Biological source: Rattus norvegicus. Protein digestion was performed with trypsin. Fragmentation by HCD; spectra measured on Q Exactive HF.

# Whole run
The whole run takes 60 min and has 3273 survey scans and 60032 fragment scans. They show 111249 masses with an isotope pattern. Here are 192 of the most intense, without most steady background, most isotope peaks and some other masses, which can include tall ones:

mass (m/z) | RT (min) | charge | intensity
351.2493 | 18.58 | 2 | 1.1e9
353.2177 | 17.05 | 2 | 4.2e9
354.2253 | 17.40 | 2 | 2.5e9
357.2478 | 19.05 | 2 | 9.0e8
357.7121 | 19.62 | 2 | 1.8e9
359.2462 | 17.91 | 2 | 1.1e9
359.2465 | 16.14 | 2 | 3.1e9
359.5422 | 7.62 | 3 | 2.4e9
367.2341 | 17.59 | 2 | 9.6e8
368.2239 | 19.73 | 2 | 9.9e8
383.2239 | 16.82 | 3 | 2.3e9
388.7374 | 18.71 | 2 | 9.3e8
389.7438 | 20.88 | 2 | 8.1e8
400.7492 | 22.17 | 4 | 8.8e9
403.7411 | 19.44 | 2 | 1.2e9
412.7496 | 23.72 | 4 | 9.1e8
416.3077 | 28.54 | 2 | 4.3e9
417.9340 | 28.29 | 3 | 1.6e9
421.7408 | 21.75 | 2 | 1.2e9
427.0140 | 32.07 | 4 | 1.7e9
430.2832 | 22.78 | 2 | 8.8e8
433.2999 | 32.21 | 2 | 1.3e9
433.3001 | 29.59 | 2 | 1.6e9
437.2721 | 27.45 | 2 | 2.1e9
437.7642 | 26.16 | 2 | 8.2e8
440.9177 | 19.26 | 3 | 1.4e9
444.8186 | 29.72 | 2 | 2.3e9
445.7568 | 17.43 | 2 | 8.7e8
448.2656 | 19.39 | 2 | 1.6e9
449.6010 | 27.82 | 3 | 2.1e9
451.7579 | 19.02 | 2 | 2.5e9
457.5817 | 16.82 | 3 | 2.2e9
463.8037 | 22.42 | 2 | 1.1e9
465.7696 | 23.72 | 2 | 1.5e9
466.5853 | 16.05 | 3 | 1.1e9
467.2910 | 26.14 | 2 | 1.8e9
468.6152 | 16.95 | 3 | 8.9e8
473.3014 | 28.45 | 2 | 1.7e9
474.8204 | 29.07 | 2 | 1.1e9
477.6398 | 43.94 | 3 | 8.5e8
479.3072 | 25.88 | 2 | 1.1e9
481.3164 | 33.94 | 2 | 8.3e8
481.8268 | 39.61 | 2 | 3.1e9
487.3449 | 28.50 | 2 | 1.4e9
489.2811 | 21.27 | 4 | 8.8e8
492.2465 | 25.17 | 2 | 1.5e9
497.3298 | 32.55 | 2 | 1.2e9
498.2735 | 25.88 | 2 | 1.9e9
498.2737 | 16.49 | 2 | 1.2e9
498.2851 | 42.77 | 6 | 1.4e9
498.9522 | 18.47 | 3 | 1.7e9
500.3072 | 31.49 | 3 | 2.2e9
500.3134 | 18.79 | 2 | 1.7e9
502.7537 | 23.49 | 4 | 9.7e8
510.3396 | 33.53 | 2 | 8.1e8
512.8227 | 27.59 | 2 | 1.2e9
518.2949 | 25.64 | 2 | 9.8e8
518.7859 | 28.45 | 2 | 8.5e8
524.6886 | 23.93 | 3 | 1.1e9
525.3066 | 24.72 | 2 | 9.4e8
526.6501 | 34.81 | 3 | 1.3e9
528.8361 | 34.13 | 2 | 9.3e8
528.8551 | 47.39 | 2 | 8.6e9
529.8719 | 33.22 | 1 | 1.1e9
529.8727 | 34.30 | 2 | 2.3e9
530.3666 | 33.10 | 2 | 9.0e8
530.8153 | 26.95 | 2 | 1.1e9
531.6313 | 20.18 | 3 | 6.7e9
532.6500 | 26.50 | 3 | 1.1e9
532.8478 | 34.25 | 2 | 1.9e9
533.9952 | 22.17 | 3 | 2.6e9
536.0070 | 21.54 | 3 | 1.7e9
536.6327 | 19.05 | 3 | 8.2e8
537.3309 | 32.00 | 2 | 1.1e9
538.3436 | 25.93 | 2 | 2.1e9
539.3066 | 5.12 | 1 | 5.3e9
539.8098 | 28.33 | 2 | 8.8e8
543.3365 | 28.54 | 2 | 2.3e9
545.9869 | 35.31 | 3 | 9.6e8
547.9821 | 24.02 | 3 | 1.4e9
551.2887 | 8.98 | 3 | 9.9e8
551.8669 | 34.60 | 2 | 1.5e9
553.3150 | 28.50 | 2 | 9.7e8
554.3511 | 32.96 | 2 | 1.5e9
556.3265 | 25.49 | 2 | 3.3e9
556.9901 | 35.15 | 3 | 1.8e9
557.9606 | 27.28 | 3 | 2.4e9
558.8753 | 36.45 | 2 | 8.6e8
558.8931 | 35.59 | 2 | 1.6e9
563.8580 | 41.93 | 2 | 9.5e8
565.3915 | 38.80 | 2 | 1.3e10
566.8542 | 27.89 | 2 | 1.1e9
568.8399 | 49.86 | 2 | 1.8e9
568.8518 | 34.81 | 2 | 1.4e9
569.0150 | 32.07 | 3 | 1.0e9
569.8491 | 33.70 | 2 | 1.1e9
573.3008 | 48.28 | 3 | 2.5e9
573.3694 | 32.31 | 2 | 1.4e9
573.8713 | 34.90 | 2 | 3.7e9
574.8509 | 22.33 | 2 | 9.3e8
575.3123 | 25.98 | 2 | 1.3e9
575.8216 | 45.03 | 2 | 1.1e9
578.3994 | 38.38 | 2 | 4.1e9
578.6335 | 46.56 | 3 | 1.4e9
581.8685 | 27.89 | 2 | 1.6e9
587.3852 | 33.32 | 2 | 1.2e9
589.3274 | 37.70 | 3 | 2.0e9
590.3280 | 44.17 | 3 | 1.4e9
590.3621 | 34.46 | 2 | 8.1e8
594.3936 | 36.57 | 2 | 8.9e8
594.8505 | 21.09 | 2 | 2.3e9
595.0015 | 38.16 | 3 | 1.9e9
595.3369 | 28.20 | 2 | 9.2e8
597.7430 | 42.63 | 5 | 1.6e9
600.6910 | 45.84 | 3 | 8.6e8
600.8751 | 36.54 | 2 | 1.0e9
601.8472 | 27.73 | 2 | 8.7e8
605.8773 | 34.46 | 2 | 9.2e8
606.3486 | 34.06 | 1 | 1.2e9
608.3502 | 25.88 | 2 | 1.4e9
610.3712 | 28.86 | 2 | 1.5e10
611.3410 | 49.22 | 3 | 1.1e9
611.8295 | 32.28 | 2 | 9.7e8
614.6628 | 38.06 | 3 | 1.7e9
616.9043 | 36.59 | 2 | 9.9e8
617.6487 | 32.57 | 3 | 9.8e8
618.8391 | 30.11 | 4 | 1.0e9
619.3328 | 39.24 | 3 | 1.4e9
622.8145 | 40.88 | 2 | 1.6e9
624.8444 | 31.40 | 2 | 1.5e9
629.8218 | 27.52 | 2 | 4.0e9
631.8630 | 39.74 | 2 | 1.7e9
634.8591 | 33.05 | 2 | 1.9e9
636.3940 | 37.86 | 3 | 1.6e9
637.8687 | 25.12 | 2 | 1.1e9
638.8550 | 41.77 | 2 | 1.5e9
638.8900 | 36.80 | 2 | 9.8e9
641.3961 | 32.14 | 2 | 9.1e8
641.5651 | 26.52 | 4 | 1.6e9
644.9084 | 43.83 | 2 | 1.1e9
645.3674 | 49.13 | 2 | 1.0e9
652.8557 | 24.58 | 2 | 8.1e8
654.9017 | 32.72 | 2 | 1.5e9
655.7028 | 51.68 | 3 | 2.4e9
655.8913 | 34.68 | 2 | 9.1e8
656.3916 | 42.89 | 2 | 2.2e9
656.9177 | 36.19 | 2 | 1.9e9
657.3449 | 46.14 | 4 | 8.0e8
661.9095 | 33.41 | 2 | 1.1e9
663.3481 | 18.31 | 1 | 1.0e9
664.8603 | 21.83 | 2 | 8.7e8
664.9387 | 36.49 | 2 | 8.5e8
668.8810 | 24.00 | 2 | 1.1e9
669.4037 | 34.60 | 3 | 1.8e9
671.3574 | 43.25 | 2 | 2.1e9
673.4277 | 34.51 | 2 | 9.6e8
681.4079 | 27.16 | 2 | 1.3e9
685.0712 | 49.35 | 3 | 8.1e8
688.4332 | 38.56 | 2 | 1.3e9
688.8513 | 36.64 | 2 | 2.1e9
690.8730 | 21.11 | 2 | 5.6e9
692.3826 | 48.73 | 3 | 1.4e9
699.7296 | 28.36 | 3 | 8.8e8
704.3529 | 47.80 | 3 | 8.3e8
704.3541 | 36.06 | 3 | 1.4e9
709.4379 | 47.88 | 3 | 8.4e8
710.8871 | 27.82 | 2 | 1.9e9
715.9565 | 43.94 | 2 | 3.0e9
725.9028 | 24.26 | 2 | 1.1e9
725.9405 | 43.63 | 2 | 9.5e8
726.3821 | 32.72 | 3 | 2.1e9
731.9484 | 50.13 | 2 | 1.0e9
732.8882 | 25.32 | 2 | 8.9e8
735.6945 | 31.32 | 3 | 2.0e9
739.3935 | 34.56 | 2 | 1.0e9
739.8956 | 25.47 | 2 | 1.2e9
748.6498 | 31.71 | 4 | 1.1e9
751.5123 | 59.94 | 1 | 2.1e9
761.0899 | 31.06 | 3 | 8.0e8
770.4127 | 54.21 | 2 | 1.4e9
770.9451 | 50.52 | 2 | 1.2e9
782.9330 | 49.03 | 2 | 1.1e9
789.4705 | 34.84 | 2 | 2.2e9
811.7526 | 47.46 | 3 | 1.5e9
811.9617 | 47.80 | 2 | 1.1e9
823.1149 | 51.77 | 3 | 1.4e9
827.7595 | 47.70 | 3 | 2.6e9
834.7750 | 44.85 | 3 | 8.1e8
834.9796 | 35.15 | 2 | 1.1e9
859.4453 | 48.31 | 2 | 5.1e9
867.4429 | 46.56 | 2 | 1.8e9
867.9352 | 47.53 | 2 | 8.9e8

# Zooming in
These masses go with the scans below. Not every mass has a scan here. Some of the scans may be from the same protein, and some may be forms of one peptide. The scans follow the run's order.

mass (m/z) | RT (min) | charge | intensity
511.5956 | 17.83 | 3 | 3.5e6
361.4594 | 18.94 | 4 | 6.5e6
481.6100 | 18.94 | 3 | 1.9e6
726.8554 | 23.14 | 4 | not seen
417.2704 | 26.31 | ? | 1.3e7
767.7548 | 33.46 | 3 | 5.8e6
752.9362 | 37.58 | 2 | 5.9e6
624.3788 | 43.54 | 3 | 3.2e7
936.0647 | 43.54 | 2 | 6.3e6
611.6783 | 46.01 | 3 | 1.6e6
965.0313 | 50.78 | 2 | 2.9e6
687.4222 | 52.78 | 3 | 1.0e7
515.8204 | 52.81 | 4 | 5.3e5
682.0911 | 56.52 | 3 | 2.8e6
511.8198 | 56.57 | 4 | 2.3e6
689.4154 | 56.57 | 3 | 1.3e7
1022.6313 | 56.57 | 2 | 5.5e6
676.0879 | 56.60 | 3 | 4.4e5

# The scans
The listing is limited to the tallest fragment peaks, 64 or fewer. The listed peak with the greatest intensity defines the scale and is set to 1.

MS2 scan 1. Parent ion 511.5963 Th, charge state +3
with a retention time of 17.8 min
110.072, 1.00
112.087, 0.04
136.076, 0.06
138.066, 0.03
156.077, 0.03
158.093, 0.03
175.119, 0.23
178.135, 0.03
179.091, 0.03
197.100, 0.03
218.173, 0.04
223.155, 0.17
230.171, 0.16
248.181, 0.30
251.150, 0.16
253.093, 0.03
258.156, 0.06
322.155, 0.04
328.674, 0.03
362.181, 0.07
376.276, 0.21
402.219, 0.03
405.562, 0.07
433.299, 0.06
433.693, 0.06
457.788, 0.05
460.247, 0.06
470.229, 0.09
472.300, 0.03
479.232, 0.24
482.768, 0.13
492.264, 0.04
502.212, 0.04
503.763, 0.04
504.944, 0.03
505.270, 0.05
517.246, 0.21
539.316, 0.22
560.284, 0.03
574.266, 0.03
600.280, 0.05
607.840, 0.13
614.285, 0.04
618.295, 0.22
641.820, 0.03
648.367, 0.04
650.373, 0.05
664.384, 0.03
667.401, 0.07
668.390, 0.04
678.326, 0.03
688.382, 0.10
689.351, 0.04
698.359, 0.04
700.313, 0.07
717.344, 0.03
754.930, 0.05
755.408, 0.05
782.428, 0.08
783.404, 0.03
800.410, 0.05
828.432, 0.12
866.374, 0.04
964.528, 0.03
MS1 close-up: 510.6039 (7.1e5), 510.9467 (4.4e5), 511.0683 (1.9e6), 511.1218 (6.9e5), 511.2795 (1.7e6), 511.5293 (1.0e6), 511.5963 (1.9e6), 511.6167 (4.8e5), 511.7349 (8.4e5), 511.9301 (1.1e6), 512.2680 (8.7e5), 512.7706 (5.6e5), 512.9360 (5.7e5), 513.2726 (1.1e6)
Peak identities: imm. H (110.072) | imm. Y (136.076) | a2 (223.155) | tag ion (230.171) | b2 (251.150) | b3-18 (362.181) | y1 (376.276) | b7(2+) (433.693) | y5(2+) (460.247) | y6(2+) (503.763) | b5 (614.285) | y8(2+) (641.820) | y3-17 (650.373) | y3 (667.401) | y9-18(2+) (689.351) | y9(2+) (698.359) | y4 (782.428) | b7 (866.374)
Best match: HLEFSHDQYK[TMT6plex]
Reliability: 99%
Other candidates: none in contention
From: N-acetylneuraminate-9-phosphate synthase (Nans, A0A8I6GKW3)

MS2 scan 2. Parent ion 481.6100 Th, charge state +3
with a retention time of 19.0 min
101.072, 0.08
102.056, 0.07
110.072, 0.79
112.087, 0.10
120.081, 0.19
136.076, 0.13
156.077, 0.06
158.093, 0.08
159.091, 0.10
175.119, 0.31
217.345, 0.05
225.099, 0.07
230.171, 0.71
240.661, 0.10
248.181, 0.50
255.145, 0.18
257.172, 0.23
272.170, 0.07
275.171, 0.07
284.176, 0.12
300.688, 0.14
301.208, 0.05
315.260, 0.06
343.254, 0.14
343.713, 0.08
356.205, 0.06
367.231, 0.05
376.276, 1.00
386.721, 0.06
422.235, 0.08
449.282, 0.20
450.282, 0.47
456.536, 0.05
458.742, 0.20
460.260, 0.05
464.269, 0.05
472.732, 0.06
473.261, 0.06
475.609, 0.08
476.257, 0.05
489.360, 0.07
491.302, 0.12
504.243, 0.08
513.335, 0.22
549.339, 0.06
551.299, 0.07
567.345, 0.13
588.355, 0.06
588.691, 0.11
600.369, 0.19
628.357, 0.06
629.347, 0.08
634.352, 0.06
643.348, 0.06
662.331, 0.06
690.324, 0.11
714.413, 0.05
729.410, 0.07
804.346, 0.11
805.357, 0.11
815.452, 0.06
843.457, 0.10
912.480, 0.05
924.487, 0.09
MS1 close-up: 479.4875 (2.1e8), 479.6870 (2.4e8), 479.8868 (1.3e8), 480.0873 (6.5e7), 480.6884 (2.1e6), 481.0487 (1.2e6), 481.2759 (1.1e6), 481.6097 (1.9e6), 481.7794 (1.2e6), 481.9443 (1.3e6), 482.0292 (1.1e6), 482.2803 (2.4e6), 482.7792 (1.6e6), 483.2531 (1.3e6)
Peak identities: imm. E (102.056) | imm. H (110.072) | imm. F (120.081) | HS internal (225.099) | tag ion (230.171) | b2(2+) (240.661) | y2(2+) (257.172) | b3-18(2+) (275.171) | b3(2+) (284.176) | y3(2+) (300.688) | a1 (315.260) | b1 (343.254) | y4-18(2+) (356.205) | y1 (376.276) | b5(2+) (422.235) | p-18(3+) (475.609) | y2 (513.335) | b3-18 (549.339) | b3 (567.345) | y3 (600.369) | b4 (714.413) | y4 (729.410) | b5 (843.457) | b6-18 (912.480)
Best match: [TMT6plex]-LHSFESHK[TMT6plex]
Reliability: 99%
Other candidates: none in contention
From: a variant or close relative of Histone-binding protein RBBP7 (Rbbp7, Q71UF4)

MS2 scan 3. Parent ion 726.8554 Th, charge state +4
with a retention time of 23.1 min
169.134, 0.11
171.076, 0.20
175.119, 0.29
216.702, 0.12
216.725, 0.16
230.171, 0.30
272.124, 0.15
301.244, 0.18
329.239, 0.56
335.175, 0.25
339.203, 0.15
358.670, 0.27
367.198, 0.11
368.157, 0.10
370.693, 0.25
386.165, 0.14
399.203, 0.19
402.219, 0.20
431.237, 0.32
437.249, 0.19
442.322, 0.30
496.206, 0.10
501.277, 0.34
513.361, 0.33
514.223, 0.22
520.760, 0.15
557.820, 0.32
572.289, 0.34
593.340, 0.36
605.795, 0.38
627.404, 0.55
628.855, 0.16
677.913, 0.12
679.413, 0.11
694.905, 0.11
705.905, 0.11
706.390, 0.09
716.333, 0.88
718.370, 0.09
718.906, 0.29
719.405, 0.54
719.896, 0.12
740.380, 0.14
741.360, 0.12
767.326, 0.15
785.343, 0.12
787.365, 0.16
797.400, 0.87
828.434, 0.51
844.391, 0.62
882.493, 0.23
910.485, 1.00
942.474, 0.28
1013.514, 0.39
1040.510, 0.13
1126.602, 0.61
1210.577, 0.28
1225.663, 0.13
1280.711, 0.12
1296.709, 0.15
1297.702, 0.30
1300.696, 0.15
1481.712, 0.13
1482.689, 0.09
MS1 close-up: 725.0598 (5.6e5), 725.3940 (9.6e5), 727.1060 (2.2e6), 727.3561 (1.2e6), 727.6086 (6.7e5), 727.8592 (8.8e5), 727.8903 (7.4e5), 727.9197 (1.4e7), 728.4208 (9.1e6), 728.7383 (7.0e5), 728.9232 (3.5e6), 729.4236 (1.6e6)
Peak identities: y1 (175.119) | tag ion (230.171) | P[Oxidation]GT internal (272.124) | PAGL internal (339.203) | y7(2+) (358.670) | P[Oxidation]GPV internal (367.198) | P[Oxidation]GSQ internal (386.165) | b2 (402.219) | y4 (431.237) | P[Oxidation]GSQGA internal (514.223) | y11(2+) (520.760) | b4 (572.289) | y13(2+) (605.795) | y7 (716.333) | b6 (740.380) | y16(2+) (741.360) | y8 (787.365) | b7 (797.400) | y9 (844.391) | a8 (882.493) | b8 (910.485) | y11 (1040.510) | y13 (1210.577) | y16 (1481.712)
Best match: [TMT6plex]-GDP[Oxidation]GPAGLP[Oxidation]GSQGAP[Oxidation]GTP[Oxidation]GPVGAP[Oxidation]GDAGQR
Reliability: 40%
Other candidates: other (confidence 60%)
From: Collagen type V alpha 2 chain (Col5a2, A0ABK0LY08), if the peptide is right

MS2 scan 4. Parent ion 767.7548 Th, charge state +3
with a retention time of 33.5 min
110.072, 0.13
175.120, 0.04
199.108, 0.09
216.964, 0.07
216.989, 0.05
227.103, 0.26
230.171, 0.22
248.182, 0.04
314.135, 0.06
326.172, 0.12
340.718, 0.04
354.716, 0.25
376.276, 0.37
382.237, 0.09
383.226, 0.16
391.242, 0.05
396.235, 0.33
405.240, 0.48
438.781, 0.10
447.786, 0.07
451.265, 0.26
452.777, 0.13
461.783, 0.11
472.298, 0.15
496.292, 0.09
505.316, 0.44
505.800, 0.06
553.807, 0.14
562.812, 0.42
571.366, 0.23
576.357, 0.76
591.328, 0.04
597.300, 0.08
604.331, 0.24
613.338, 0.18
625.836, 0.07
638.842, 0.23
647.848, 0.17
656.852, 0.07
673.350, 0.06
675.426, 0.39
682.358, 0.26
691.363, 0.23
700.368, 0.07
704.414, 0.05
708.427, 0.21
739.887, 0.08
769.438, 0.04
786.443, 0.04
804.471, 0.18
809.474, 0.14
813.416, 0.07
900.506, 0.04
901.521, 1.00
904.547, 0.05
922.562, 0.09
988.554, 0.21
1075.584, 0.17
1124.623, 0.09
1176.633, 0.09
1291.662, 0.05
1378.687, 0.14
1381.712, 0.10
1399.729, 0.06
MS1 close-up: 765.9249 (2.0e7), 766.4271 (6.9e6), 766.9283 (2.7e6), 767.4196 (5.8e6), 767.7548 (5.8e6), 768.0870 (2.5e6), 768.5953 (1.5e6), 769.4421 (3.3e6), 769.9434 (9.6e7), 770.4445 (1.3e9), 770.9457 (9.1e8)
Peak identities: imm. H (110.072) | PE-28 internal (199.108) | PE internal (227.103) | tag ion (230.171) | SPE internal (314.135) | PEV internal (326.172) | b4(2+) (354.716) | y1 (376.276) | b5-18(2+) (396.235) | b5(2+) (405.240) | y6(2+) (451.265) | b6-18(2+) (452.777) | b6(2+) (461.783) | b2 (472.298) | b7-18(2+) (496.292) | y2 (505.316) | b8-18(2+) (553.807) | b8(2+) (562.812) | b3 (571.366) | y3 (576.357) | b9-18(2+) (604.331) | b9(2+) (613.338) | b10-18(2+) (647.848) | b10(2+) (656.852) | y4 (675.426) | b11-18(2+) (691.363) | b11(2+) (700.368) | b4 (708.427) | b12-18(2+) (739.887) | y5 (804.471) | b5 (809.474) | b13(2+) (813.416) | y6 (901.521) | b6-18 (904.547) | b6 (922.562) | y7 (988.554) | y8 (1075.584) | b8 (1124.623) | y9 (1176.633) | y10 (1291.662) | y11 (1378.687) | b11-18 (1381.712) | b11 (1399.729)
Best match: [TMT6plex]-LEVHTISDTSSPEVAEK[TMT6plex] isolated at M+1
Reliability: 99%
Other candidates: none in contention
From: Pituitary homeobox 2 (Pitx2, Q9R0W1)

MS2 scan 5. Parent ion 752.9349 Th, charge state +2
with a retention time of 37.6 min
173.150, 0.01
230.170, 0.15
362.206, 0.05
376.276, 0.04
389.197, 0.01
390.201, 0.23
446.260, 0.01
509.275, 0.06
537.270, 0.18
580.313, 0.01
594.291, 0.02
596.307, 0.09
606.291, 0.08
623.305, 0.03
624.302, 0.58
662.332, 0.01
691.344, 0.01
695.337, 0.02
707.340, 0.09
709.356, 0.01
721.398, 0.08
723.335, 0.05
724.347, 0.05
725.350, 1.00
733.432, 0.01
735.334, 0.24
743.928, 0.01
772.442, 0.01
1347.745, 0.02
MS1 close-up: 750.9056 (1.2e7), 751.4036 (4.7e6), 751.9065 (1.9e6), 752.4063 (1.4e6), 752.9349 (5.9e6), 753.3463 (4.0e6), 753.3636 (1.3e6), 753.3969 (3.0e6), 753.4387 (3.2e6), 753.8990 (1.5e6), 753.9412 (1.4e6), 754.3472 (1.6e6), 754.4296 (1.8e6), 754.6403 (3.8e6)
Peak identities: tag ion (230.170) | y1 (376.276) | y4 (733.432) | p-18(2+) (743.928) | b5 (772.442)
Best match: [TMT6plex]-SQVLDLEDK[TMT6plex]
Reliability: 90%
Other candidates: none in contention
From: KN motif and ankyrin repeat domains 4 (Kank4, D4A6X3)

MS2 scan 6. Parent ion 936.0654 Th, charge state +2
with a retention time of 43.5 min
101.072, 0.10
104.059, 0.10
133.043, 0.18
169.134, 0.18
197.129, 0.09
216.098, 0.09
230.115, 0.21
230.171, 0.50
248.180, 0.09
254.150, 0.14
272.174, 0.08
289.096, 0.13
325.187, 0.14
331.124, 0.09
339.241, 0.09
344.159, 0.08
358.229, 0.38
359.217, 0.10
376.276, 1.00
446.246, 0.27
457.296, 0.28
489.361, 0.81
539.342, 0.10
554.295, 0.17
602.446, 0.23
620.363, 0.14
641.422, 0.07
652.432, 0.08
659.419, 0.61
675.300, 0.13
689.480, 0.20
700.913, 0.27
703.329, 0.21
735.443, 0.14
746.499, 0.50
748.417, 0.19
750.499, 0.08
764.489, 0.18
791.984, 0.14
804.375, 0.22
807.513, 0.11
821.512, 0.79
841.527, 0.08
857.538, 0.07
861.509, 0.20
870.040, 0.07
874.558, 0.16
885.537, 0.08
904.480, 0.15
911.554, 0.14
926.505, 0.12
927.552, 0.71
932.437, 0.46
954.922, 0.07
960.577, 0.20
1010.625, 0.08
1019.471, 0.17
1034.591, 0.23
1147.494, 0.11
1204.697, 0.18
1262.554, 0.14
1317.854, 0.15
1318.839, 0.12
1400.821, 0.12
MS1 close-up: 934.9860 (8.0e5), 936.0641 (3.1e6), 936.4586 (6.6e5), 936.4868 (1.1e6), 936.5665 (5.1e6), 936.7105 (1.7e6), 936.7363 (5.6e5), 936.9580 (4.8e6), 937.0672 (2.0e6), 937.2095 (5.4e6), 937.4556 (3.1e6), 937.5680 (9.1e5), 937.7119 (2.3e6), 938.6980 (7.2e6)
Peak identities: imm. Q (101.072) | y2 (230.115) | tag ion (230.171) | PLN internal (325.187) | y3 (344.159) | b1 (358.229) | b2 (457.296) | y5 (554.295) | b3 (620.363) | b7(2+) (659.419) | b4 (748.417) | b9(2+) (764.489) | b10(2+) (821.512) | b5 (861.509) | b11(2+) (870.040) | y6 (911.554) | p-17(2+) (927.552) | b6 (960.577) | y7 (1010.625)
Best match: [TMT6plex]-QVYQIVK[TMT6plex]PLNPN
Reliability: 99%
Other candidates: none in contention
From: N-acetylneuraminate-9-phosphate synthase (Nans, A0A8I6GKW3)

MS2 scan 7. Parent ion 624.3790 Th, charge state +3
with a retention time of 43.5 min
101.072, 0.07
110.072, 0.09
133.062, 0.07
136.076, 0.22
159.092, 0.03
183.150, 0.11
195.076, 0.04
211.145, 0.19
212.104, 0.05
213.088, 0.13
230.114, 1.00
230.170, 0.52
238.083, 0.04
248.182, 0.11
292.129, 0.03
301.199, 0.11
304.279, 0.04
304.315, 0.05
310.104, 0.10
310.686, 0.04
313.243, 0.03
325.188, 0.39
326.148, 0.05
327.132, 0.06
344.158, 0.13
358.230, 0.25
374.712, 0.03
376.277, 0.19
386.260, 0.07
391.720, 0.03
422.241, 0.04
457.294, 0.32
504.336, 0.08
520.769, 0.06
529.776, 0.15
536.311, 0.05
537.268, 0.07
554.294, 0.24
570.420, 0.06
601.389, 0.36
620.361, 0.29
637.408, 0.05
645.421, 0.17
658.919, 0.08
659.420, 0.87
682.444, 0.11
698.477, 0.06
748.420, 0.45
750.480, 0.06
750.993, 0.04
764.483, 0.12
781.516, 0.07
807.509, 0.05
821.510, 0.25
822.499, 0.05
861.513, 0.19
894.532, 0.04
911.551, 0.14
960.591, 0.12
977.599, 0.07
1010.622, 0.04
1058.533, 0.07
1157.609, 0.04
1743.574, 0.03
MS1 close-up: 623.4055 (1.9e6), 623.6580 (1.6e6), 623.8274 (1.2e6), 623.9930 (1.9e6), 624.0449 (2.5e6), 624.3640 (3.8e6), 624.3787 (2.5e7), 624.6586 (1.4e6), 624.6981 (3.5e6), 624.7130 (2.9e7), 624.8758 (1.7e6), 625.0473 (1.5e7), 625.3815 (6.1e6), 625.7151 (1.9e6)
Same neutral mass as scan 6, at another charge and at about the same time. The peaks in common include scan 6's b7(2+), b9(2+), b10(2+), y2, y3, y5, y6 and y7.
Peak identities: imm. Q (101.072) | y1 (133.062) | imm. Y (136.076) | PL-28 internal (183.150) | PL internal (211.145) | y2-18 (212.104) | y2-17 (213.088) | y2 (230.114) | tag ion (230.170) | YQ internal (292.129) | PLN internal (325.188) | y3-18 (326.148) | y3-17 (327.132) | y3 (344.158) | b1 (358.230) | PLNP internal (422.241) | b2 (457.294) | y5-17 (537.268) | y5 (554.294) | IVK[TMT6plex] internal (570.420) | b3 (620.361) | b7(2+) (659.420) | K[TMT6plex]PLN internal (682.444) | QIVK[TMT6plex] internal (698.477) | b4 (748.420) | b9(2+) (764.483) | b10(2+) (821.510) | y6-17 (894.532) | y6 (911.551) | y7 (1010.622)
Best match: [TMT6plex]-QVYQIVK[TMT6plex]PLNPN
Reliability: 99%
Other candidates: none in contention
From: N-acetylneuraminate-9-phosphate synthase (Nans, A0A8I6GKW3)

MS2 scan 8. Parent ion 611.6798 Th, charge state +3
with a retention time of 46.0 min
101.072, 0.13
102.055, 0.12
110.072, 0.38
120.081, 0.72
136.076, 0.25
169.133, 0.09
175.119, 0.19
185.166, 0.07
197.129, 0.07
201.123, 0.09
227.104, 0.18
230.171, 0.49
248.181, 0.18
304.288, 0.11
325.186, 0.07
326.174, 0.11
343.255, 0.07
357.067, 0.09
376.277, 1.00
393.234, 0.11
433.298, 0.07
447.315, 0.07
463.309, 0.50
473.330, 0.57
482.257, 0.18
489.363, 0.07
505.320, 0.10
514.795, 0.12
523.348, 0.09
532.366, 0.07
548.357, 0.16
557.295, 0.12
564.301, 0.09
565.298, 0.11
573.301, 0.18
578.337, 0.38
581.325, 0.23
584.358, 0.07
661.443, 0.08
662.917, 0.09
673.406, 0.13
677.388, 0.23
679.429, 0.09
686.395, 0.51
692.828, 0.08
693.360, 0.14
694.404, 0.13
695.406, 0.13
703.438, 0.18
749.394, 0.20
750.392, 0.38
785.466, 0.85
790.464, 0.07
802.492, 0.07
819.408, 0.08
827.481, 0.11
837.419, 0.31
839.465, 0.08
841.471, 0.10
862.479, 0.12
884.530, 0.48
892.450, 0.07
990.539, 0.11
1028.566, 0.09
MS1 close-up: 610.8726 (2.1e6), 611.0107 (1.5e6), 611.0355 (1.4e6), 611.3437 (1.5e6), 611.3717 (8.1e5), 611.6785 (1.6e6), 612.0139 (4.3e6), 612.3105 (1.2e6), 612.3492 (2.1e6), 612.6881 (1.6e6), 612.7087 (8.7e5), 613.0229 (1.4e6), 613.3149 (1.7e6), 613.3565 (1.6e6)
Peak identities: imm. Q (101.072) | imm. H (110.072) | imm. F (120.081) | y1 (175.119) | tag ion (230.171) | b2 (482.257) | b3 (581.325) | b4 (694.404) | b4 M+1 (695.406) | y6 (749.394) | y6 M+1 (750.392) | b5 (841.471) | y7 (862.479) | y8 (990.539)
Best match: [TMT6plex]-HDVLFQITQFPTR isolated at M+2
Reliability: 70%
Other candidates: [TMT6plex]-VDEIVVLSGDNSK[TMT6plex] (confidence 15%); other (confidence 15%)
From: Chondroitin sulfate proteoglycan 4 (Cspg4, Q00657), if the peptide is right

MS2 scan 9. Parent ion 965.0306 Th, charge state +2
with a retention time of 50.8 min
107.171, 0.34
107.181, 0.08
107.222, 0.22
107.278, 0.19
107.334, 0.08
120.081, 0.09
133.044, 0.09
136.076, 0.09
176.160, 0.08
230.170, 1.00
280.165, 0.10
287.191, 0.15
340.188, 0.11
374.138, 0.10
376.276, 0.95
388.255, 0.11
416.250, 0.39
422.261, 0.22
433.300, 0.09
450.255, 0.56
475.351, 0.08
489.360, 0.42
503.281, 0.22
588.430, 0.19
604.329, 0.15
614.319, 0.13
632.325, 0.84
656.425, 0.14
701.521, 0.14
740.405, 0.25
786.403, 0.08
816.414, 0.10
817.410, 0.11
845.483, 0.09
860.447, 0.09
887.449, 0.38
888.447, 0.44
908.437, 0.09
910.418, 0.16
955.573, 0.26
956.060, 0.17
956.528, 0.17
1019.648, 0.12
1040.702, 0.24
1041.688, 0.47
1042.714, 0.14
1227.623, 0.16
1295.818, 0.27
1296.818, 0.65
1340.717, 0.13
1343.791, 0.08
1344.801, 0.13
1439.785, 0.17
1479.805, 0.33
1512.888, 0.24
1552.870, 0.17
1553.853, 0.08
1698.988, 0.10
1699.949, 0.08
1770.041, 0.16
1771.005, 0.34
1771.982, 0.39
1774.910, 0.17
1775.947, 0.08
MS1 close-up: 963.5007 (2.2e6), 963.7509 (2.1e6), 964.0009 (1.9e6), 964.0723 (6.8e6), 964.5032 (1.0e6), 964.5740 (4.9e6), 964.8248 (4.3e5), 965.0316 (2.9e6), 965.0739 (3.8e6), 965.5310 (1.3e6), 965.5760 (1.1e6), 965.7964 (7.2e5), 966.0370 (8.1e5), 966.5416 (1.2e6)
Peak identities: imm. F (120.081) | imm. Y (136.076) | tag ion (230.170) | b1 (287.191) | y1 (376.276) | a2 (422.261) | y2 (433.300) | b2 (450.255) | y11(2+) (740.405) | b6 (910.418) | y7 (1019.648) | y11 (1479.805)
Best match: [TMT6plex]-GYPPEDIFNLVGK[TMT6plex], carrying a sodium ion in place of a proton (+21.982 Da) at an undetermined site
Reliability: 40%
Other candidates: other (confidence 60%)
From: N-acetylneuraminate-9-phosphate synthase (Nans, A0A8I6GKW3), if the peptide is right

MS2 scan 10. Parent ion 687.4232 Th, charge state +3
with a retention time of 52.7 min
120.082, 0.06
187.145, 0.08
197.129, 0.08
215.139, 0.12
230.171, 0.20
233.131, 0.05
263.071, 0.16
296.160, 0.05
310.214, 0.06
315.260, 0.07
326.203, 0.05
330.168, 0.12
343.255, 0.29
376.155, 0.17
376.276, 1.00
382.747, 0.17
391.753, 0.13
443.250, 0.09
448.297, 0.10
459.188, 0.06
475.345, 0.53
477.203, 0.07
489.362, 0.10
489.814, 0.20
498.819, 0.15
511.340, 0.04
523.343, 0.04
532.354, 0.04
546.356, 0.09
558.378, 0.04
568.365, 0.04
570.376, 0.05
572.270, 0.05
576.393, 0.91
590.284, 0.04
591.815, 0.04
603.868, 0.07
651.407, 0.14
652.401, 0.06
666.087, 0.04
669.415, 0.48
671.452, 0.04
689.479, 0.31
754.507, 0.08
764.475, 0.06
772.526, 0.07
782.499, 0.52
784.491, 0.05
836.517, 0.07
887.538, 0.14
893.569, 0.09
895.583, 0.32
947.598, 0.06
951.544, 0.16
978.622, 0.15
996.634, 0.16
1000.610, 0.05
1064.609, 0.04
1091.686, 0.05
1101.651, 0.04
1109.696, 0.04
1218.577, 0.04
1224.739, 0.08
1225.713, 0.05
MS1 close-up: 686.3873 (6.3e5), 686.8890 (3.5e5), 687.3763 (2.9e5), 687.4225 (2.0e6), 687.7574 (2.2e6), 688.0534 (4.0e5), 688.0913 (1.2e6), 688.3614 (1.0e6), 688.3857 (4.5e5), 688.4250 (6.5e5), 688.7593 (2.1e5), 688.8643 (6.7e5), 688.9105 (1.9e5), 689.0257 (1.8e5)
Peak identities: TI-28 internal (187.145) | TI-18 internal (197.129) | TI internal (215.139) | tag ion (230.171) | DM[Oxidation] internal (263.071) | a1 (315.260) | TLD internal (330.168) | b1 (343.255) | LDM[Oxidation] internal (376.155) | y1 (376.276) | LTLD internal (443.250) | y2 (475.345) | TLDM[Oxidation] internal (477.203) | b3 (511.340) | y3-18 (558.378) | b4 (568.365) | y3 (576.393) | b5-18 (651.407) | p-64(3+) (666.087) | b5 (669.415) | y4 (689.479) | a6 (754.507) | b6 (782.499) | y5 (836.517) | y6-64 (887.538) | b7 (895.583) | y6 (951.544) | b8-18 (978.622) | b8 (996.634) | y7 (1064.609) | b10 (1224.739)
Best match: [TMT6plex]-IPAGTILTLDM[Oxidation]LTVK[TMT6plex]
Reliability: 99%
Other candidates: none in contention
From: N-acetylneuraminate-9-phosphate synthase (Nans, A0A8I6GKW3)

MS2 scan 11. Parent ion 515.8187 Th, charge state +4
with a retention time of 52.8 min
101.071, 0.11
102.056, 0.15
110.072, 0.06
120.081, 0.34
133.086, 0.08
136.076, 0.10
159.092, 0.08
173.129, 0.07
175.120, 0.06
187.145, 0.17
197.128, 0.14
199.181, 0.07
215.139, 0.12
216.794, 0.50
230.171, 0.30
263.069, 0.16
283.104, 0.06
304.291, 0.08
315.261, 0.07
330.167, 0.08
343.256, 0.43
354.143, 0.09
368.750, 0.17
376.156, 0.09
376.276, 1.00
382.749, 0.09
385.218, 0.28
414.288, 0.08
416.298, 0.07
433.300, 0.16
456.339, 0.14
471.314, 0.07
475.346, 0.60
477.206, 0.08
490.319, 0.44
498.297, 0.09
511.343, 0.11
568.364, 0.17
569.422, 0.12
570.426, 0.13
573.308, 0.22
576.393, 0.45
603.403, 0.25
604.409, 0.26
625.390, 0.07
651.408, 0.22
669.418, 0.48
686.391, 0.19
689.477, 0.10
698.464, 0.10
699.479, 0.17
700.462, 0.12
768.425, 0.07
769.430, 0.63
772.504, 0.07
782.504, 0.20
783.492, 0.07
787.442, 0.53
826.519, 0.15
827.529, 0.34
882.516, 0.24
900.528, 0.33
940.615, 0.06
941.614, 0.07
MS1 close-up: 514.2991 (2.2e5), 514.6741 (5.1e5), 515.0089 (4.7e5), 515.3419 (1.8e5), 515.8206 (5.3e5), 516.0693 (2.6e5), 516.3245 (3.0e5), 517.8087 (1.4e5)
Same neutral mass as scan 10, at another charge and at about the same time. The peaks in common include that scan's b3, b4, b5, b6, y1, y2, y3 and y4.
Peak identities: tag ion (230.171) | a1 (315.261) | TLD internal (330.167) | b1 (343.256) | LDM[Oxidation] internal (376.156) | y1 (376.276) | y2 (475.346) | TLDM[Oxidation] internal (477.206) | b3 (511.343) | b4 (568.364) | y3 (576.393) | b5-18 (651.408) | b5 (669.418) | y4 (689.477) | b6 (782.504)
Best match: [TMT6plex]-IPAGTILTLDM[Oxidation]LTVK[TMT6plex]
Reliability: 99%
Other candidates: none in contention
From: N-acetylneuraminate-9-phosphate synthase (Nans, A0A8I6GKW3)

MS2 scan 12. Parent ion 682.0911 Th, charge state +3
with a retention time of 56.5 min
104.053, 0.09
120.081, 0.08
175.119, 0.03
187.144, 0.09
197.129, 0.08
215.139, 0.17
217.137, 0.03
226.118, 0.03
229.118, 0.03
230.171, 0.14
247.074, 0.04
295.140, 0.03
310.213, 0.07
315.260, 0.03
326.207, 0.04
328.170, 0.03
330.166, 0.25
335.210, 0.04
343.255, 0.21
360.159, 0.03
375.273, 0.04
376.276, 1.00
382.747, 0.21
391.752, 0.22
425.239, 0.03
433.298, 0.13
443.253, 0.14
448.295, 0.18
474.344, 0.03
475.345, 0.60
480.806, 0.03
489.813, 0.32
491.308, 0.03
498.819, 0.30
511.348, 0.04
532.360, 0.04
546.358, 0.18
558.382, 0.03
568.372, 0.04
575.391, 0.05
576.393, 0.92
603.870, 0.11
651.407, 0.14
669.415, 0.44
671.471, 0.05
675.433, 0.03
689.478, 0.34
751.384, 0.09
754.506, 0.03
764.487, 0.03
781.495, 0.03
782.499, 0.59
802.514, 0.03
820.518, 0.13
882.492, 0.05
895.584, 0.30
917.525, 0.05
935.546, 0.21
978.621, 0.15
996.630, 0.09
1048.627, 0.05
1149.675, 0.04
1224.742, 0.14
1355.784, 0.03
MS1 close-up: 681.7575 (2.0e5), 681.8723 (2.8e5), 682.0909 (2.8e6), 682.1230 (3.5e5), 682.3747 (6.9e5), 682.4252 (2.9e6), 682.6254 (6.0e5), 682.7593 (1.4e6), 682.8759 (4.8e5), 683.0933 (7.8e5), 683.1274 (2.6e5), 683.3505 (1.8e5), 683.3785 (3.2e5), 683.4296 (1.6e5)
Compared with scan 11, this peptide measures about 15.99 Da lighter. The peaks in common include that scan's b3, b4, b5, b6, y1, y2, y3 and y4.
Peak identities: imm. M (104.053) | TI-28 internal (187.144) | TI-18 internal (197.129) | TI internal (215.139) | PAG internal (226.118) | LD internal (229.118) | tag ion (230.171) | DM internal (247.074) | a1 (315.260) | TLD internal (330.166) | b1 (343.255) | LDM internal (360.159) | y1 (376.276) | LTLD internal (443.253) | y2 (475.345) | b3 (511.348) | y3-18 (558.382) | b4 (568.372) | y3 (576.393) | b5-18 (651.407) | b5 (669.415) | y4-18 (671.471) | y4 (689.478) | a6 (754.506) | b6-18 (764.487) | b6 (782.499) | y5-18 (802.514) | y5 (820.518) | b7 (895.584) | y6 (935.546) | b8-18 (978.621) | b8 (996.630) | y7 (1048.627) | y8 (1149.675) | b10 (1224.742) | b11 (1355.784)
Best match: [TMT6plex]-IPAGTILTLDMLTVK[TMT6plex]
Reliability: 99%
Other candidates: none in contention
From: N-acetylneuraminate-9-phosphate synthase (Nans, A0A8I6GKW3)

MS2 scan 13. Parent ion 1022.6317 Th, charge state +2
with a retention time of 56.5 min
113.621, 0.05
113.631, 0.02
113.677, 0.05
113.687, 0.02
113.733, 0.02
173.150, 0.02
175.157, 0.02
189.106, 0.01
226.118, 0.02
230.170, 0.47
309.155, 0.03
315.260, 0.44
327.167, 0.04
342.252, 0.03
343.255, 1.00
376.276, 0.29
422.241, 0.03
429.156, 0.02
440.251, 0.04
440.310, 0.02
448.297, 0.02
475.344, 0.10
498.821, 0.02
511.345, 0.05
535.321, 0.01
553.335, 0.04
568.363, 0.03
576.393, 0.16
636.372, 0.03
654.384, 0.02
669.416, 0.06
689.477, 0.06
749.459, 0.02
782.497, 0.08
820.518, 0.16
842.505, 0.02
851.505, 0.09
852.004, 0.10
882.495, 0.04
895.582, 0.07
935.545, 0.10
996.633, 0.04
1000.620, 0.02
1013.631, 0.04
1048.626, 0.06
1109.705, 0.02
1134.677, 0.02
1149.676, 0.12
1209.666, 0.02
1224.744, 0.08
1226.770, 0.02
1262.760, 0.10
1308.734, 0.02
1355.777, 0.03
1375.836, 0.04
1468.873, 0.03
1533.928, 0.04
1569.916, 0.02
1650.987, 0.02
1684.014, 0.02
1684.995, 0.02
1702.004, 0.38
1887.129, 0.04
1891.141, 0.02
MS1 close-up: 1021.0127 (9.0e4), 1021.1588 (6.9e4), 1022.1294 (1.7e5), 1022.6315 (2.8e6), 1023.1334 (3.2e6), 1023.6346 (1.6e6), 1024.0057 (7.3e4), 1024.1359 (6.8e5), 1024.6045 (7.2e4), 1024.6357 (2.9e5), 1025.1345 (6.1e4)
Same neutral mass as scan 12, in a different charge state and at about the same time. Shared peaks include that scan's y1, y2, y3, y4, y5, y6, y7 and y8.
Peak identities: PAG internal (226.118) | tag ion (230.170) | a1 (315.260) | PAGT internal (327.167) | b1 (343.255) | y1 (376.276) | PAGTI internal (440.251) | b2 (440.310) | y2 (475.344) | b3 (511.345) | PAGTIL internal (553.335) | b4 (568.363) | y3 (576.393) | b5 (669.416) | y4 (689.477) | b6 (782.497) | y5 (820.518) | y14-18(2+) (842.505) | y14(2+) (851.505) | y14(2+) M+1 (852.004) | b7 (895.582) | y6 (935.545) | b8 (996.633) | p-18(2+) (1013.631) | y7 (1048.626) | b9 (1109.705) | y8 (1149.676) | b10 (1224.744) | y9 (1262.760) | b11 (1355.777) | y10 (1375.836) | b12 (1468.873) | y12 (1533.928) | b13 (1569.916) | b14-18 (1650.987) | y14 (1702.004)
Best match: [TMT6plex]-IPAGTILTLDMLTVK[TMT6plex]
Reliability: 99%
Other candidates: none in contention
From: N-acetylneuraminate-9-phosphate synthase (Nans, A0A8I6GKW3)

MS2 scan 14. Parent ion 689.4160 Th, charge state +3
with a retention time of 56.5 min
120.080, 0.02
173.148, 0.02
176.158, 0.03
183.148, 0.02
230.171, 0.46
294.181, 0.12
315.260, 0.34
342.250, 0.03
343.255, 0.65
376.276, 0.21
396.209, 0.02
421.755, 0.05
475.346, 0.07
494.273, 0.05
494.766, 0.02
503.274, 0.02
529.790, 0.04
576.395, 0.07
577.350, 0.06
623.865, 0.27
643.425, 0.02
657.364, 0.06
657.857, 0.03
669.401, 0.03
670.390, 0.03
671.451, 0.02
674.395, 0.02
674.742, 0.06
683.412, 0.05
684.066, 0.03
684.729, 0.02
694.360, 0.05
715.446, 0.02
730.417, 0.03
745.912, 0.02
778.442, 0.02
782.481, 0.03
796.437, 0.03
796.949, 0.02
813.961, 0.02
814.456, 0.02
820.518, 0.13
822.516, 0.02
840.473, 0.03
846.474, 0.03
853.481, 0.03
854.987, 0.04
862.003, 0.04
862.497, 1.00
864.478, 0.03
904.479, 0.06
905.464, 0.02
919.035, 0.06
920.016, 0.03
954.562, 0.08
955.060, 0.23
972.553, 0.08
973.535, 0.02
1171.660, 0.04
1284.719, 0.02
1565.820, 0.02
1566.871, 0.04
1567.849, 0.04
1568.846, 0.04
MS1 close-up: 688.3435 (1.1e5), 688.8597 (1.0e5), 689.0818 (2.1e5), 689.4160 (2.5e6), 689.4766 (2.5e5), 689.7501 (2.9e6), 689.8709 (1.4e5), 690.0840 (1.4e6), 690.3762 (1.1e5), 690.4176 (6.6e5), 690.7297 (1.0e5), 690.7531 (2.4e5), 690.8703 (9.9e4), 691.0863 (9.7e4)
Relative to scan 12, this peptide measures about 21.97 Da heavier. Recurring here: that scan's b1, b5, y1, y2, y3 and y5. Moved by the same mass: that scan's y8 to 1171.660.
Peak identities: tag ion (230.171) | a1 (315.260) | b1 (343.255) | y1 (376.276) | y2 (475.346) | y3 (576.395) | b5 (669.401) | p-18(3+) (683.412) | y12(2+) (778.442) | y13(2+) (813.961) | y13(2+) M+1 (814.456) | y5 (820.518) | y14-18(2+) (853.481) | y14(2+) (862.497) | y8 (1171.660) | y9 (1284.719)
Best match: [TMT6plex]-IPAGTILTLDMLTVK[TMT6plex] with a sodium ion in place of a proton (+21.982 Da) (unlocalised)
Reliability: 90%
Other candidates: none in contention
From: N-acetylneuraminate-9-phosphate synthase (Nans, A0A8I6GKW3)

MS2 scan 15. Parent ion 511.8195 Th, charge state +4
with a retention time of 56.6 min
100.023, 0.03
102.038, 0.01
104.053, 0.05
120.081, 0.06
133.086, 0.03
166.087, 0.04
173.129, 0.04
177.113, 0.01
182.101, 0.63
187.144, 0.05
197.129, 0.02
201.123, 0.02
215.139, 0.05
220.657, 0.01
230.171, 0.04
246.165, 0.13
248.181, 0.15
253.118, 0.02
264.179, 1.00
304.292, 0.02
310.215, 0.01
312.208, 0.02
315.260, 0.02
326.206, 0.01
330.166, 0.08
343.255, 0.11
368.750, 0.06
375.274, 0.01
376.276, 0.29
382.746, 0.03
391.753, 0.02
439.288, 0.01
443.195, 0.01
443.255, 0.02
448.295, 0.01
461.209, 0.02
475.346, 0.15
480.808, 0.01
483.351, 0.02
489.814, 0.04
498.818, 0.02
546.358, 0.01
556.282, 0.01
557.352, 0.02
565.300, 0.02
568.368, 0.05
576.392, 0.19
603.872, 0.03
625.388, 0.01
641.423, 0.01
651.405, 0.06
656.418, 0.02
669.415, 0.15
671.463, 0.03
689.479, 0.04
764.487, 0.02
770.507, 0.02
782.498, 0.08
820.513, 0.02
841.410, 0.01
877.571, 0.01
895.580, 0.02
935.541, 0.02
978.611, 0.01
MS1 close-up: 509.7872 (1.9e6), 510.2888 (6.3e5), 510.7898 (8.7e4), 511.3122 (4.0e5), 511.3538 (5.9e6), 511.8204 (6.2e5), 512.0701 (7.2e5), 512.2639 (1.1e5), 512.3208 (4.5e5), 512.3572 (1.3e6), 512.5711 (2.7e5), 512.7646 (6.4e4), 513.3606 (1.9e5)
The same neutral mass as scan 13, at another charge and at about the same time. Shared peaks include that scan's b6, b7, y1, y2, y3, y4, y5 and y6.
Peak identities: imm. M (104.053) | tag ion (230.171) | a1 (315.260) | TLD internal (330.166) | b1 (343.255) | y1 (376.276) | TLDM internal (461.209) | y2 (475.346) | a3 (483.351) | b4 (568.368) | y3 (576.392) | a5 (641.423) | b5-18 (651.405) | b5 (669.415) | y4-18 (671.463) | y4 (689.479) | b6-18 (764.487) | b6 (782.498) | y5 (820.513) | b7-18 (877.571) | b7 (895.580) | y6 (935.541) | b8-18 (978.611)
Best match: [TMT6plex]-IPAGTILTLDMLTVK[TMT6plex]
Reliability: 99%
Other candidates: none in contention
From: N-acetylneuraminate-9-phosphate synthase (Nans, A0A8I6GKW3)

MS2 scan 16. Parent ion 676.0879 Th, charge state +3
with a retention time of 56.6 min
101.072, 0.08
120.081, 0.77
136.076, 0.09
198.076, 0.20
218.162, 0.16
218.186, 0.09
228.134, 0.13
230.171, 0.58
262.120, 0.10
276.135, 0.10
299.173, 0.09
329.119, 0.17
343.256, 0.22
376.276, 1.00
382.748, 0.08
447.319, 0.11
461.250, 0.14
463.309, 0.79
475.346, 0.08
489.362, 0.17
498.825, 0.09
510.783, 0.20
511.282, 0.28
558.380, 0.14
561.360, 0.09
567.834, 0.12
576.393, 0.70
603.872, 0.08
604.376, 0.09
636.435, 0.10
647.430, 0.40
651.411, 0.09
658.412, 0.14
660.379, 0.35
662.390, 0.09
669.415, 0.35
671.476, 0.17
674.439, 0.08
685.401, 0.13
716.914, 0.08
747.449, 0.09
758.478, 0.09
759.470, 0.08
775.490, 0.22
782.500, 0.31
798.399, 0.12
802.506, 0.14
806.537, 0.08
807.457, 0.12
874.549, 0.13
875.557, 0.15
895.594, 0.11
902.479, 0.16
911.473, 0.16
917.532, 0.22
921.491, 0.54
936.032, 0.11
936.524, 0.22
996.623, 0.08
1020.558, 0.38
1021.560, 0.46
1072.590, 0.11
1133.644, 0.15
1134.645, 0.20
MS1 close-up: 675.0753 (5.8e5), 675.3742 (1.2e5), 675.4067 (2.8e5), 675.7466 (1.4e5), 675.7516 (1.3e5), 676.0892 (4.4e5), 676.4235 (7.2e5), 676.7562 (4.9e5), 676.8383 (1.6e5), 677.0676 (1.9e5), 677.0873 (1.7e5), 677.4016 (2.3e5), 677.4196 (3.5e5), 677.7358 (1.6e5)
Relative to scan 13, the neutral mass is about 18.01 Da lighter. Shared peaks include that scan's b1, b5, b6, b7, b8, y1 and y2. Shifted by that mass: scan 13's y3 to 558.380, y4 to 671.476, y5 to 802.506, y6 to 917.532.
Peak identities: tag ion (230.171) | b1 (343.256) | y1 (376.276) | y2 (475.346) | y3 (558.380) | b5-18 (651.411) | b5 (669.415) | y4 (671.476) | b6 (782.500) | y5 (802.506) | b7 (895.594) | y6 (917.532) | b8 (996.623)
Best match: [TMT6plex]-IPAGTILTLDMLT[Dehydrated]VK[TMT6plex]
Reliability: 70%
Other candidates: [TMT6plex]-IPAGTILTLD[Dehydrated]MLTVK[TMT6plex] (confidence 5%); other (confidence 25%)
From: N-acetylneuraminate-9-phosphate synthase (Nans, A0A8I6GKW3), if the peptide is right

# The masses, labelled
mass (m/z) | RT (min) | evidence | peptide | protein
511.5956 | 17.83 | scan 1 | HLEFSHDQYK[TMT6plex] | Nans
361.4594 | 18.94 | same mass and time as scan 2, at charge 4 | [TMT6plex]-LHSFESHK[TMT6plex] | a variant or close relative of Rbbp7
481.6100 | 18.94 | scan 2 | [TMT6plex]-LHSFESHK[TMT6plex] | a variant or close relative of Rbbp7
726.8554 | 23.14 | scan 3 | [TMT6plex]-GDP[Oxidation]GPAGLP[Oxidation]GSQGAP[Oxidation]GTP[Oxidation]GPVGAP[Oxidation]GDAGQR (only a guess) | Col5a2, if the peptide is right
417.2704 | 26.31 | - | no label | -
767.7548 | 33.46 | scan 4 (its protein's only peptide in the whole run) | [TMT6plex]-LEVHTISDTSSPEVAEK[TMT6plex] isolated at M+1 | Pitx2 (rests on one peptide)
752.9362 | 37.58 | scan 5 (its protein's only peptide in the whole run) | [TMT6plex]-SQVLDLEDK[TMT6plex] | Kank4 (rests on one peptide)
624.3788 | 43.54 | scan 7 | [TMT6plex]-QVYQIVK[TMT6plex]PLNPN | Nans
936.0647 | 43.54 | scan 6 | [TMT6plex]-QVYQIVK[TMT6plex]PLNPN | Nans
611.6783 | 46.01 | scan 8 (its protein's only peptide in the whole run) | [TMT6plex]-HDVLFQITQFPTR isolated at M+2 (uncertain) | Cspg4, if the peptide is right (rests on one peptide)
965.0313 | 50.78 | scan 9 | [TMT6plex]-GYPPEDIFNLVGK[TMT6plex] with a sodium ion in place of a proton (+21.982 Da) (unlocalised) (only a guess) | Nans, if the peptide is right
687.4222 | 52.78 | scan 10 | [TMT6plex]-IPAGTILTLDM[Oxidation]LTVK[TMT6plex] | Nans
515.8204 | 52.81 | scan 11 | [TMT6plex]-IPAGTILTLDM[Oxidation]LTVK[TMT6plex] | Nans
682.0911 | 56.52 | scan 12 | [TMT6plex]-IPAGTILTLDMLTVK[TMT6plex] | Nans
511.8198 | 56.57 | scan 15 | [TMT6plex]-IPAGTILTLDMLTVK[TMT6plex] | Nans
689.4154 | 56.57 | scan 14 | [TMT6plex]-IPAGTILTLDMLTVK[TMT6plex] with a sodium ion in place of a proton (+21.982 Da); the site is not settled | Nans
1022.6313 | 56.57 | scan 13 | [TMT6plex]-IPAGTILTLDMLTVK[TMT6plex] | Nans
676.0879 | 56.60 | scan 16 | [TMT6plex]-IPAGTILTLDMLT[Dehydrated]VK[TMT6plex] (uncertain) | Nans, if the peptide is right

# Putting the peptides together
- Scans 1, 6, 7, 10, 11, 12, 13, 14 and 15: 3 peptides of N-acetylneuraminate-9-phosphate synthase (Nans, A0A8I6GKW3). These scans cover residues 87-96, 167-178 and 301-315 of its 363 residues. Scans 9 and 16 may belong here too.